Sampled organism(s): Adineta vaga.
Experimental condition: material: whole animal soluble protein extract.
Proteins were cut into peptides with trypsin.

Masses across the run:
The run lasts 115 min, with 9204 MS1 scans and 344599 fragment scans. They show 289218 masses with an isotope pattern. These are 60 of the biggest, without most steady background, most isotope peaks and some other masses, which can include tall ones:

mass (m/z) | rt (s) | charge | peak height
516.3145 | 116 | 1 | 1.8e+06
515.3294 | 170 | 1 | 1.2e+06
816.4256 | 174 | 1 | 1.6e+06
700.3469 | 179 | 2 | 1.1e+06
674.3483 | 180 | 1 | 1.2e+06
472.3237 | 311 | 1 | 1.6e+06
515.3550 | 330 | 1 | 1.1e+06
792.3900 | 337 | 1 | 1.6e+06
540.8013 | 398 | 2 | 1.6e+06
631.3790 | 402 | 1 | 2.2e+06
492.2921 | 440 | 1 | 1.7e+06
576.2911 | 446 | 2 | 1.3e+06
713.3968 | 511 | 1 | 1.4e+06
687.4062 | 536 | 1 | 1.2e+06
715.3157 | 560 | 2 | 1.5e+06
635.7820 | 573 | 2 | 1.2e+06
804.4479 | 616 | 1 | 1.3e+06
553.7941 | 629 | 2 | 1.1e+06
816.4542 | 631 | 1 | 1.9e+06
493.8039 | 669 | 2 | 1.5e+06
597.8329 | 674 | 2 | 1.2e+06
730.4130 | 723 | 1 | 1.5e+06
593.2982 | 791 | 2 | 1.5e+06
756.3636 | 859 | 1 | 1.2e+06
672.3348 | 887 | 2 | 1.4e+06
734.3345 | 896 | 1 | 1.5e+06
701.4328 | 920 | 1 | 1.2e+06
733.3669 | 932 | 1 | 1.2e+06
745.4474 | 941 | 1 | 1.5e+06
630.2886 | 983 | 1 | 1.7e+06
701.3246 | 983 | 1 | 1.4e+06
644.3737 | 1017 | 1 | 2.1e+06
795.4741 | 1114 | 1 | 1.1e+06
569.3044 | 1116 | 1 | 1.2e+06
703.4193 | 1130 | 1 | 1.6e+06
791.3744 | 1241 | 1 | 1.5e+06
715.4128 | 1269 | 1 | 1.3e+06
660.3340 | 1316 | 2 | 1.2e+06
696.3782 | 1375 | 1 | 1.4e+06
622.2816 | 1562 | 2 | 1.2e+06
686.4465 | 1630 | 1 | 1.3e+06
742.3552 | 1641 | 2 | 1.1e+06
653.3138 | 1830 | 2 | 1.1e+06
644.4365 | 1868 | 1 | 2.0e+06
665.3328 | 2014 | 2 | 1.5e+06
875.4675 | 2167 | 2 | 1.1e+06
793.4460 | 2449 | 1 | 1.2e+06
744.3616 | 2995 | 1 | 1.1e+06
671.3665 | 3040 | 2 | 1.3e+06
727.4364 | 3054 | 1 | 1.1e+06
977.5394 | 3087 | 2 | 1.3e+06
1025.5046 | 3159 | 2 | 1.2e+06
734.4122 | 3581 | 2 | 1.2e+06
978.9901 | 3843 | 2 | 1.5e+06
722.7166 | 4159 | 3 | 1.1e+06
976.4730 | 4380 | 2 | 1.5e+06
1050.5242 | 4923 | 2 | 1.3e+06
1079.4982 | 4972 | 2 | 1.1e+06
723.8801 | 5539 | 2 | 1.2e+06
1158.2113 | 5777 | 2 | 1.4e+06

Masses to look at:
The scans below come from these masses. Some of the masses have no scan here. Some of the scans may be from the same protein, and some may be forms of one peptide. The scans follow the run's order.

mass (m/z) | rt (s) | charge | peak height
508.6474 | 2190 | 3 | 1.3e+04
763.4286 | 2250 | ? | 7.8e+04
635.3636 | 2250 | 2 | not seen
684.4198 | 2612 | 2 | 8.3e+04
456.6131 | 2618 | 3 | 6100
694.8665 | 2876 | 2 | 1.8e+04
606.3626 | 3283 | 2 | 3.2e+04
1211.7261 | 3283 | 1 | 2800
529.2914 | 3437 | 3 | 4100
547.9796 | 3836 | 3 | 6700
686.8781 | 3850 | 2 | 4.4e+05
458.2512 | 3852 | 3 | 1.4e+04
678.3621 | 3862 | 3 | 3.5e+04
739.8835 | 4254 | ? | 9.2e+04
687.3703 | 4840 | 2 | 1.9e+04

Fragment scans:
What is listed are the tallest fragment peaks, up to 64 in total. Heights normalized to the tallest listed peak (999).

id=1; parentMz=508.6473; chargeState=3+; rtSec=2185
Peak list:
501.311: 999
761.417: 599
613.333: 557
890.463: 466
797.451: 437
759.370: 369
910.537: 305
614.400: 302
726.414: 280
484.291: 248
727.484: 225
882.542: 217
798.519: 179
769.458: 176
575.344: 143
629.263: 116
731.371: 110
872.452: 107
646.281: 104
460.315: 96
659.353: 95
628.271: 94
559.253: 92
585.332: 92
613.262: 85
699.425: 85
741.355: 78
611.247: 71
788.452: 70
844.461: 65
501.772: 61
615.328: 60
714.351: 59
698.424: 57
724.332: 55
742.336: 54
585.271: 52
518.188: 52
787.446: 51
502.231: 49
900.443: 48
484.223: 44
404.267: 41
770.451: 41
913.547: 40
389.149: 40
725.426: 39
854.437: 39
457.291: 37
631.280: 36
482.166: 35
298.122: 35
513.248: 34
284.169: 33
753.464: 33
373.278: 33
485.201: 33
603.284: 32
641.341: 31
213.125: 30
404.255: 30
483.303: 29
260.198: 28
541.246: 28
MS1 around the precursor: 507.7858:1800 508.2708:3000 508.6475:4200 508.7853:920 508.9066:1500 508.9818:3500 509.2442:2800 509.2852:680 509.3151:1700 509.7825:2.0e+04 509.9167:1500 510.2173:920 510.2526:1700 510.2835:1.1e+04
Marked peaks:
404.267 y3+
483.303 y4-H2O+
484.291 b4+
501.311 y4+
585.332 a5+
613.333 b5+
614.400 y5+
698.424 a6+
726.414 b6+
727.484 y6+
769.458 a7+
797.451 b7+
798.519 y7+
882.542 a8+
910.537 b8+
Peptide matches: {"RVVEEIAIIPTKR": "99%"}

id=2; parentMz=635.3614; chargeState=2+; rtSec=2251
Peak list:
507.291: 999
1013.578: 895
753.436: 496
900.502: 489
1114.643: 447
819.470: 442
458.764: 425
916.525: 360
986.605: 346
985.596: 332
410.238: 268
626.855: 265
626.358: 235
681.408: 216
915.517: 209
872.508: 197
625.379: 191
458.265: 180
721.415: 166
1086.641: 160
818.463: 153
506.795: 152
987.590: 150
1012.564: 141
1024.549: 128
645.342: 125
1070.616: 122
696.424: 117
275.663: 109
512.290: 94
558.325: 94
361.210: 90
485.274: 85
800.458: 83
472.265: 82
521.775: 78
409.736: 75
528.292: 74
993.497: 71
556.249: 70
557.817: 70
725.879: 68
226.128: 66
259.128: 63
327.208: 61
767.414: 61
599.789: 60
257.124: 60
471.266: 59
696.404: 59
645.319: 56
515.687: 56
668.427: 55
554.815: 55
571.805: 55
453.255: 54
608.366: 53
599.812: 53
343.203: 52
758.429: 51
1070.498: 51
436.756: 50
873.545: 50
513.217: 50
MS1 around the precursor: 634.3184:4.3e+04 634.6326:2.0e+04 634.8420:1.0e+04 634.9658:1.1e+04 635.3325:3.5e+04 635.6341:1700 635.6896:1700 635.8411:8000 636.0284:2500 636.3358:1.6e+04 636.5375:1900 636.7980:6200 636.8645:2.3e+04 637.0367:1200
Marked peaks:
257.124 y2+
507.291 b9++
512.290 b4+
557.817 b10++
625.379 b5+
626.358 p-H2O++
626.855 p-NH3++
645.342 y6+
696.424 b6+
753.436 b7+
758.429 y7+
872.508 a8+
900.502 b8+
985.596 a9+
986.605 a9+ 13C
1013.578 b9+
1086.641 a10+
1114.643 b10+
Peptide matches: {"LRNQIAGFITH": "99%"}

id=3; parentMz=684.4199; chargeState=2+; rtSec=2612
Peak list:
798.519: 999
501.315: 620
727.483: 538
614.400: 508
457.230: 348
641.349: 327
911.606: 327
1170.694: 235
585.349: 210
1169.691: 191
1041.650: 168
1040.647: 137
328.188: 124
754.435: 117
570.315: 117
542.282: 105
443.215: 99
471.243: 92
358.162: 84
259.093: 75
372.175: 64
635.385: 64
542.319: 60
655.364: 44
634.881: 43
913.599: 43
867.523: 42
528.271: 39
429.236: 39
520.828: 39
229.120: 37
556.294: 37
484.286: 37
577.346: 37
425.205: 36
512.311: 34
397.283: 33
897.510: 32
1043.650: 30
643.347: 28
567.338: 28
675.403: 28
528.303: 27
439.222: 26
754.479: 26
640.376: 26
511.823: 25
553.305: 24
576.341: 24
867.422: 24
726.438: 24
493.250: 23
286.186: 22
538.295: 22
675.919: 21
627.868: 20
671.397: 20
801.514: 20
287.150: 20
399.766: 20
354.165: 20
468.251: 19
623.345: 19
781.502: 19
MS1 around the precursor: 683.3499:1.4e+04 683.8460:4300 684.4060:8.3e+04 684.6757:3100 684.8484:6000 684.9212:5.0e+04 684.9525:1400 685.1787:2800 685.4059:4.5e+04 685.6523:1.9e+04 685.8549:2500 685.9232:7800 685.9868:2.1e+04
Against scan 1, the neutral mass is about 156.09 Da lighter. Shared peaks include scan 1's y4+, y5+, y6+ and y7+. Moved by the same mass: that scan's b4+ to 328.188 (b3+ here), b5+ to 457.230 (b4+ here), b6+ to 570.315 (b5+ here), b7+ to 641.349 (b6+ here), b8+ to 754.435 (b7+ here).
Marked peaks:
229.120 int VE
259.093 int EE
286.186 y2-NH3+
328.188 b3+
354.165 int EEI-H2O
358.162 int VEE
372.175 int EEI
399.766 y7++
429.236 a4+
439.222 b4-H2O+
443.215 int EEIA
457.230 b4+
471.243 int VEEI
484.286 y4-NH3+
501.315 y4+
511.823 y9-H2O++
512.311 y9-NH3++
520.828 y9++
542.319 a5+
570.315 b5+
576.341 y10-H2O++
585.349 y10++
614.400 y5+
623.345 b6-H2O+
634.881 y11++
635.385 y11++ 13C
641.349 b6+
726.438 a7+
727.483 y6+
754.435 b7+
781.502 y7-NH3+
798.519 y7+
867.523 b8+
911.606 y8+
1040.647 y9+
1041.650 y9+ 13C
1169.691 y10+
1170.694 y10+ 13C
Peptide matches: {"VVEEIAIIPTKR": "99%"}

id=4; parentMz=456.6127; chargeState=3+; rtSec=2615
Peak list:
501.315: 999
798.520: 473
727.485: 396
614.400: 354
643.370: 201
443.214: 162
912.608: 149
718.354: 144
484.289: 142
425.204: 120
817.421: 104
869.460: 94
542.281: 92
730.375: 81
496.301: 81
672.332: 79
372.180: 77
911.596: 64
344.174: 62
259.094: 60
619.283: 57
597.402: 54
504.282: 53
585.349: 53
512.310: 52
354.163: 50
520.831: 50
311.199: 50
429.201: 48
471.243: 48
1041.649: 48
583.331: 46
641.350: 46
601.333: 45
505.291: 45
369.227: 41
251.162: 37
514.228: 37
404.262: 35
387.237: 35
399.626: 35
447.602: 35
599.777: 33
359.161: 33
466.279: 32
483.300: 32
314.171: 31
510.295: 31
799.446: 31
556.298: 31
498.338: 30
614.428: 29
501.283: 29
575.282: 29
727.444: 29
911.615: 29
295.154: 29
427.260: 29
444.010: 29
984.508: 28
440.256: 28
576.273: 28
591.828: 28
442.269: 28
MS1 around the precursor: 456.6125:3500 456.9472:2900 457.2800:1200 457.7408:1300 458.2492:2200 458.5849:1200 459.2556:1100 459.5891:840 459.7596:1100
The same neutral mass as scan 3, in a different charge state and at about the same time. Shared peaks include scan 3's b6+, y4+, y5+, y6+, y7+, y8+, y9++ and y10++.
Marked peaks:
251.162 y4++
259.094 int EE
314.171 int EIA
387.237 y3-NH3+
404.262 y3+
443.214 int EEIA
471.243 int VEEI
483.300 y4-H2O+
484.289 y4-NH3+
501.315 y4+
512.310 y9-NH3++
520.831 y9++
585.349 y10++
614.400 y5+
641.350 b6+
727.485 y6+
798.520 y7+
911.596 y8+
Peptide matches: {"VVEEIAIIPTKR": "99%"}

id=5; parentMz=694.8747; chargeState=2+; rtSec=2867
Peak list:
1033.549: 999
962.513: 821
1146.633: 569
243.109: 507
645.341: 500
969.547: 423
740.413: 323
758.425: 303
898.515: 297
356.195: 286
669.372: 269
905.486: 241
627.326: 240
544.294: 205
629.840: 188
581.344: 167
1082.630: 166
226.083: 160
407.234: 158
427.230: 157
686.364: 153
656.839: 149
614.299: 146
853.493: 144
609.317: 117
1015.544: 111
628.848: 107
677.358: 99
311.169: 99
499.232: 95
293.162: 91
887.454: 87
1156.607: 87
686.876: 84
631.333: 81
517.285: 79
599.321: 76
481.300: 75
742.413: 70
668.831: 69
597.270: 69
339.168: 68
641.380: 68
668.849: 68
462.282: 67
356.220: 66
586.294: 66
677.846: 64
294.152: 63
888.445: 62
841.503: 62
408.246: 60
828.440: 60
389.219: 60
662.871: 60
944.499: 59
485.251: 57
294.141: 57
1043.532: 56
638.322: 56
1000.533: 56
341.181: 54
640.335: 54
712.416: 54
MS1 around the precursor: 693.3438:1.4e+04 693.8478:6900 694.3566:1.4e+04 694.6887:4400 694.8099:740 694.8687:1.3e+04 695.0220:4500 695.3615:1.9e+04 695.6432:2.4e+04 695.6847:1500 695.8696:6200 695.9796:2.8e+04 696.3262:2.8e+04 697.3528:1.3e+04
Marked peaks:
226.083 b2-NH3+
243.109 b2+
294.152 y2+
339.168 b3-NH3+
356.195 b3+
389.219 int IAGF
407.234 y3+
427.230 b4+
499.232 int THLM(ox)
517.285 y9++
544.294 y4+
581.344 y5-CH4SO+
614.299 b6-NH3+
627.326 y5-H2O+
628.848 y11-H2O++
645.341 y5+
662.871 p-CH4SO++
686.364 p-NH3++
740.413 y6-H2O+
758.425 y6+
828.440 b8-NH3+
898.515 y8-CH4SO+
905.486 y7+
944.499 y8-H2O+
962.513 y8+
1015.544 y9-H2O+
1033.549 y9+
1146.633 y10+
Peptide matches: {"NQIAGFITHLM(ox)K": "99%"}

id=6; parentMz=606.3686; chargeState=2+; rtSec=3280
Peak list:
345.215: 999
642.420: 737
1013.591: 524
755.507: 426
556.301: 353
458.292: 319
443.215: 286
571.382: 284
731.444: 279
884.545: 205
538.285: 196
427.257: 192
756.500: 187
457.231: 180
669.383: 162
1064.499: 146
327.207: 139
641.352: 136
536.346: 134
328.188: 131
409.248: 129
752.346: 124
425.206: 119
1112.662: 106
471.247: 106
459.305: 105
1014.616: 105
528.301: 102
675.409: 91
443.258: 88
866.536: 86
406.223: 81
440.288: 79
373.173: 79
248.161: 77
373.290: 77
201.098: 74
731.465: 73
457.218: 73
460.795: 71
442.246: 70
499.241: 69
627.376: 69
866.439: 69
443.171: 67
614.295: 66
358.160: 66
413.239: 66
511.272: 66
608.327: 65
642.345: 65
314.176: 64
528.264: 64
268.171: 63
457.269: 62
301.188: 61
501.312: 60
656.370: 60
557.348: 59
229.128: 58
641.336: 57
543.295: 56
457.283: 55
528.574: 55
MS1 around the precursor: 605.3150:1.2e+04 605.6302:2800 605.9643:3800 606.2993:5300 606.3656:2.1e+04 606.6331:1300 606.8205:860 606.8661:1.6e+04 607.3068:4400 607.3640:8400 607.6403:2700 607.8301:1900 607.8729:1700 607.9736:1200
Compared with scan 4, the neutral mass is about 156.09 Da lighter. The peaks in common include scan 4's b6+. Moved by the same mass: scan 4's y3+ to 248.161 (y2+ here), y4+ to 345.215 (y3+ here), y6+ to 571.382 (y5+ here), y7+ to 642.420 (y6+ here), y8+ to 755.507 (y7+ here).
Marked peaks:
248.161 y2+
327.207 y3-H2O+
328.188 b3+
345.215 y3+
358.160 int VEE
427.257 int EIAI
440.288 y4-H2O+
443.215 int EEIA
457.231 b4+
471.247 int VEEI
571.382 y5+
641.352 b6+
642.420 y6+
755.507 y7+
866.536 y8-H2O+
884.545 y8+
1013.591 y9+
1112.662 y10+
Peptide matches: {"VVEEIAIIPTK": "99%"}

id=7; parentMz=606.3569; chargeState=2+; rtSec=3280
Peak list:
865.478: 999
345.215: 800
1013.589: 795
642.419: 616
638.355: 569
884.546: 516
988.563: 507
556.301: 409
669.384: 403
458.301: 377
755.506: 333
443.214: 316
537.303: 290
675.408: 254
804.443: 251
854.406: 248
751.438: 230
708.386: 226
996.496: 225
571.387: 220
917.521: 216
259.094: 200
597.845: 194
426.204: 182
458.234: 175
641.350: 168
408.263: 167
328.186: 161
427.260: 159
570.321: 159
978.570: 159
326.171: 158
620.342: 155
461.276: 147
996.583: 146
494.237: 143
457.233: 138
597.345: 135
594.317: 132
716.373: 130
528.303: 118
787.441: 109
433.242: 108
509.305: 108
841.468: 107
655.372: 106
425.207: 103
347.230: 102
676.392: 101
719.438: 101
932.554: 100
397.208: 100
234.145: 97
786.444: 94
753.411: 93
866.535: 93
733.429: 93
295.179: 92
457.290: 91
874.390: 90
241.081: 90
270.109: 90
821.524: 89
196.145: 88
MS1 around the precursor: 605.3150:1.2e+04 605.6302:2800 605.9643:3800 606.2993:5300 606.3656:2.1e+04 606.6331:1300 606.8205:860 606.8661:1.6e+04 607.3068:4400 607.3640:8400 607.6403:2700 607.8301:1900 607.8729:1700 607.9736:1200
The same precursor as scan 6 and at about the same time. Shared peaks include that scan's b4+, b6+, y3+, y5+, y6+, y7+, y8+ and y9+.
Marked peaks:
328.186 b3+
345.215 y3+
427.260 int EIAI
443.214 int EEIA
457.233 b4+
458.301 y4+
570.321 b5+
571.387 y5+
597.845 p-NH3++
641.350 b6+
642.419 y6+
755.506 y7+
866.535 y8-H2O+
884.546 y8+
996.583 y9-NH3+
1013.589 y9+
Peptide matches: {"VVEEIAIIPTK": "90%"}

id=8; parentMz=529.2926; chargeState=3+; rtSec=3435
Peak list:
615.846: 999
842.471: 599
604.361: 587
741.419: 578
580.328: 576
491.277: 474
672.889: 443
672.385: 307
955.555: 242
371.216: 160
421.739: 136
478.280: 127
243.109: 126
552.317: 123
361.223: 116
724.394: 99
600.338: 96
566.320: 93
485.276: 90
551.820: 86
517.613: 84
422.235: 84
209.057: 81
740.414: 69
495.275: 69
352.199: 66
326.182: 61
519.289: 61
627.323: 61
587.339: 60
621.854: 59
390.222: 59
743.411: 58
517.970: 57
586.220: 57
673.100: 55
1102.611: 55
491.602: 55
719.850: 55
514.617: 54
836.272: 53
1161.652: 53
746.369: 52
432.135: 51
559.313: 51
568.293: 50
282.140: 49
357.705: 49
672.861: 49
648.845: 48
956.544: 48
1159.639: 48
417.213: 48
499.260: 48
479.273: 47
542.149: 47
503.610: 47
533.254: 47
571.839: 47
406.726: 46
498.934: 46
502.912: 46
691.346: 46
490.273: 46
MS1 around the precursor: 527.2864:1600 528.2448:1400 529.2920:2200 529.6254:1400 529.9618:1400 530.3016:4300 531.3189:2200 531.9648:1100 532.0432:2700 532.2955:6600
Against scan 5, the neutral mass is about 197.12 Da heavier. Shared peaks include that scan's b2+. Shifted by that mass: that scan's y2+ to 491.277 (y3+ here), y3+ to 604.361 (y4+ here), y4+ to 741.419 (y5+ here), y5+ to 842.471 (y6+ here), y6+ to 955.555 (y7+ here).
Marked peaks:
243.109 b2+
352.199 int ITH
371.216 y5++
421.739 y6++
478.280 y7++
491.277 y3+
551.820 y8++
580.328 y9++
587.339 y4-NH3+
604.361 y4+
615.846 y10++
672.385 y11++
672.889 y11++ 13C
724.394 y5-NH3+
741.419 y5+
842.471 y6+
955.555 y7+
1102.611 y8+
1159.639 y9+
Peptide matches: {"NQIAGFITHLMK(cam)R": "70%"}

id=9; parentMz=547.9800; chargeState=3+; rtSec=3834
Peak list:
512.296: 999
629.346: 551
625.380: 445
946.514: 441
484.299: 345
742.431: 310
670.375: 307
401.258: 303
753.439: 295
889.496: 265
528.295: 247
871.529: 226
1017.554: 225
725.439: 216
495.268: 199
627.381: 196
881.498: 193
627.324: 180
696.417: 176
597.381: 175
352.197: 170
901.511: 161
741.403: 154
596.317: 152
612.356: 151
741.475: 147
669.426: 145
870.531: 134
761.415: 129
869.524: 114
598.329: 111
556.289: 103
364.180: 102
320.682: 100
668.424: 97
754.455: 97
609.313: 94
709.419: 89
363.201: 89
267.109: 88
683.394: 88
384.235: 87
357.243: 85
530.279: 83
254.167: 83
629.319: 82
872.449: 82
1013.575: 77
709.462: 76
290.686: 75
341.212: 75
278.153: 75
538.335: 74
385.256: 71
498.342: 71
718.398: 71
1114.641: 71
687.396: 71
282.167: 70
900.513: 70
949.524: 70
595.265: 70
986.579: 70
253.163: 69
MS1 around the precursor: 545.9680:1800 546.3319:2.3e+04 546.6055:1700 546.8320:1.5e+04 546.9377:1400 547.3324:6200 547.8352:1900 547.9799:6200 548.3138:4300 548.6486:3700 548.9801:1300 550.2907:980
Against scan 2, the neutral mass is about 372.21 Da heavier. The peaks in common include that scan's b4+, b5+, b6+, b7+, b8+, b9+ and b10+. Moved by the same mass: scan 2's y2+ to 629.346 (y5+ here), y6+ to 1017.554 (y9+ here).
Marked peaks:
253.163 b2-NH3+
278.153 y2+
352.197 int ITH
363.201 y6-NH3++
384.235 b3+
484.299 a4+
495.268 b4-NH3+
512.296 b4+
528.295 y4+
597.381 a5+
625.380 b5+
629.346 y5+
668.424 a6+
696.417 b6+
725.439 a7+
742.431 y6+
753.439 b7+
889.496 y7+
900.513 b8+
946.514 y8+
1013.575 b9+
1017.554 y9+
1114.641 b10+
Peptide matches: {"LRNQIAGFITHLMK": "99%"}

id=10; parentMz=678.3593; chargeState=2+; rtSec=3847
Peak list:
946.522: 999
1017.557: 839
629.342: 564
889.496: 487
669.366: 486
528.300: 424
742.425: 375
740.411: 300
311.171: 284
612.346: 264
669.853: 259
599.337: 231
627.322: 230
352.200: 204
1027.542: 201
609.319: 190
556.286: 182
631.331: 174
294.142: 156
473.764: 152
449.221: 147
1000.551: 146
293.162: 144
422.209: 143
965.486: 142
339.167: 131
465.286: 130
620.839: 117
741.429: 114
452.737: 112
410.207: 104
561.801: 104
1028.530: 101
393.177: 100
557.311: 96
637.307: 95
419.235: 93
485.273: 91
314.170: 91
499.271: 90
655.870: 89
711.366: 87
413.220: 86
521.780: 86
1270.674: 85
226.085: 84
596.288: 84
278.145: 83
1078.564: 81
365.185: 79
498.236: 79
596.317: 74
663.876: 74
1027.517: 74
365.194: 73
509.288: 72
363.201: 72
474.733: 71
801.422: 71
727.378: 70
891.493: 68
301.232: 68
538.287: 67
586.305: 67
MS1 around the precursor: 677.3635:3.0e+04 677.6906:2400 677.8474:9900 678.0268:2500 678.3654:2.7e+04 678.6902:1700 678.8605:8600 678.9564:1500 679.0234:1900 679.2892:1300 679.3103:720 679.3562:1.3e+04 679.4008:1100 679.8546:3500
Marked peaks:
226.085 b2+
311.171 a3+
339.167 b3+
352.200 int ITH
363.201 y6-NH3++
393.177 b4-NH3+
410.207 b4+
449.221 b5-H2O+
465.286 int ITHL
473.764 y8++
474.733 b9-NH3++
499.271 int FITH
509.288 y9++
528.300 y4+
557.311 y10-NH3++
596.288 b6-H2O+
620.839 y11-H2O++
629.342 y5+
669.366 p-H2O++
669.853 p-NH3++
727.378 b7+
742.425 y6+
889.496 y7+
946.522 y8+
965.486 b9+
1017.557 y9+
1078.564 b10+
Peptide matches: {"N(-nh3)QIAGFITHLMK": "40%", "NQ(-nh3)IAGFITHLMK": "30%"}
The site of the modification is ambiguous.

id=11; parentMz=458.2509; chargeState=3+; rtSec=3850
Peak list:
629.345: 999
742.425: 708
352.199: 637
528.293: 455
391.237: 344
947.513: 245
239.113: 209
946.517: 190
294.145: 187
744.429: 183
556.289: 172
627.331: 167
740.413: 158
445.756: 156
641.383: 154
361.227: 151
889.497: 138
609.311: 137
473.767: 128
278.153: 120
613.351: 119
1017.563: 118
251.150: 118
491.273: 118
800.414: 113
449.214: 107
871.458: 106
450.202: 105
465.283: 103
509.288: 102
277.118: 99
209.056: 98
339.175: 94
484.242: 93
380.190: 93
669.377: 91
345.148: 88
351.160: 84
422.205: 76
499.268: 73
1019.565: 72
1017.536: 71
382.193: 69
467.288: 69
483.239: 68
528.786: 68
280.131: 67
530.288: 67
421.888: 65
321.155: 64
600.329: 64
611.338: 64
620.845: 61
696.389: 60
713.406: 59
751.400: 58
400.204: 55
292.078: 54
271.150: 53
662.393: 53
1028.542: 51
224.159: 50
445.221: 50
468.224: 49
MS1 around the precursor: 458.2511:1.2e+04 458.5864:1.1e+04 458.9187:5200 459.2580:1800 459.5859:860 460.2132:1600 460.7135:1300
Against scan 5, this peptide measures about 16.00 Da lighter. Moved by the same mass: scan 5's y2+ to 278.153, y3+ to 391.237, y4+ to 528.293, y5+ to 629.345, y6+ to 742.425.
Marked peaks:
278.153 y2+
352.199 int ITH
382.193 int HLM
391.237 y3+
465.283 int ITHL
473.767 y8++
483.239 b9-NH3++
484.242 b5+
499.268 int FITH
509.288 y9++
528.293 y4+
611.338 y5-H2O+
620.845 y11-H2O++
629.345 y5+
742.425 y6+
889.497 y7+
946.517 y8+
1017.563 y9+
Peptide matches: {"NQIAGFITHLMK": "99%"}

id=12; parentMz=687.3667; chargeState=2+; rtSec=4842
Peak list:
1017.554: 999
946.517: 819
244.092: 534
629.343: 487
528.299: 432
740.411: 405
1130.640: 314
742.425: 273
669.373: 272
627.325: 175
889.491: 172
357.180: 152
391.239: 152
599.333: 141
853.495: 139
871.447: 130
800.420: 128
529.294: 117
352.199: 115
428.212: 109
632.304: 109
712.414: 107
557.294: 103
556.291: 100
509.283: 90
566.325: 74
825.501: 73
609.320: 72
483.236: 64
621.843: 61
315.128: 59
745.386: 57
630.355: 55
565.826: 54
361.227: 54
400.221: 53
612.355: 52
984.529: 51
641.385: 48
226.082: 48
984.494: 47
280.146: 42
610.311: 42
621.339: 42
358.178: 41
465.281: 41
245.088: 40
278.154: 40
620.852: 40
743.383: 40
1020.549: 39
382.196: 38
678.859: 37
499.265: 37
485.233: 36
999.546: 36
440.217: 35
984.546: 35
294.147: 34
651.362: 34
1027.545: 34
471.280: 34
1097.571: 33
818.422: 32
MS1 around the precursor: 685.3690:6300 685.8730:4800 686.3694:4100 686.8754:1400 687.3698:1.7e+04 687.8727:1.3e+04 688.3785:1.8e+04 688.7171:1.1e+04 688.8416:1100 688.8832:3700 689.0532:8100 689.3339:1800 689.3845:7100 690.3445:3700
Relative to scan 11, the neutral mass is about 0.99 Da heavier. Shared peaks include scan 11's y3+, y4+, y5+, y6+, y7+, y8+, y9+ and y9++. Shifted by that mass: that scan's b5+ to 485.233.
Marked peaks:
226.082 b2-H2O+
244.092 b2+
278.154 y2+
352.199 int ITH
357.180 b3+
391.239 y3+
400.221 a4+
428.212 b4+
465.281 int ITHL
483.236 b9-H2O++
485.233 b5+
499.265 int FITH
509.283 y9++
528.299 y4+
565.826 y10++
566.325 y10++ 13C
621.339 y11-H2O++
621.843 y11-NH3++
629.343 y5+
630.355 y11++
632.304 b6+
678.859 p-NH3++
742.425 y6+
745.386 b7+
889.491 y7+
946.517 y8+
999.546 y9-H2O+
1017.554 y9+
1130.640 y10+
Peptide matches: {"NQ(deam)IAGFITHLMK": "60%", "N(deam)QIAGFITHLMK": "35%"}
The site of the modification is ambiguous.

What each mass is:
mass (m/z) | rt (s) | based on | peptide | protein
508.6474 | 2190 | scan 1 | RVVEEIAIIPTKR | Small ribosomal subunit protein eS17 (A0A815BZB1)
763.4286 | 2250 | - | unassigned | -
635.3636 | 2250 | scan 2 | LRNQIAGFITH | Small ribosomal subunit protein eS17 (A0A815BZB1)
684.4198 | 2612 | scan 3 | VVEEIAIIPTKR | Small ribosomal subunit protein eS17 (A0A815BZB1)
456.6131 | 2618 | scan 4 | VVEEIAIIPTKR | Small ribosomal subunit protein eS17 (A0A815BZB1)
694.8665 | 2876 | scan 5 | NQIAGFITHLM(ox)K | Small ribosomal subunit protein eS17 (A0A815BZB1)
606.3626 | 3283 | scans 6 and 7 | VVEEIAIIPTK | Small ribosomal subunit protein eS17 (A0A815BZB1)
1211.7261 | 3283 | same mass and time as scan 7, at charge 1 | VVEEIAIIPTK | Small ribosomal subunit protein eS17 (A0A815BZB1)
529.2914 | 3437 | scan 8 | NQIAGFITHLMK(cam)R (uncertain) | Small ribosomal subunit protein eS17 (A0A815BZB1), if the peptide is right
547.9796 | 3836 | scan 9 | LRNQIAGFITHLMK | Small ribosomal subunit protein eS17 (A0A815BZB1)
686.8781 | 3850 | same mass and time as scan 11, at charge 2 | NQIAGFITHLMK | Small ribosomal subunit protein eS17 (A0A815BZB1)
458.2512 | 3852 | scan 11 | NQIAGFITHLMK | Small ribosomal subunit protein eS17 (A0A815BZB1)
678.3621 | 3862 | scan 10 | N(-nh3)QIAGFITHLMK (only a guess) | Small ribosomal subunit protein eS17 (A0A815BZB1), if the peptide is right
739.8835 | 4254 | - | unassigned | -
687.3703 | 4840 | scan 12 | NQ(deam)IAGFITHLMK (site uncertain) | Small ribosomal subunit protein eS17 (A0A815BZB1)

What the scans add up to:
- Scans 1, 2, 3, 4, 5, 6, 7, 9, 11 and 12: 6 peptides of Small ribosomal subunit protein eS17 (EDS130_LOCUS29502, A0A815BZB1, Adineta ricciae). These scans cover residues 33-59 of its 152 residues. Scans 8 and 10 may belong here too.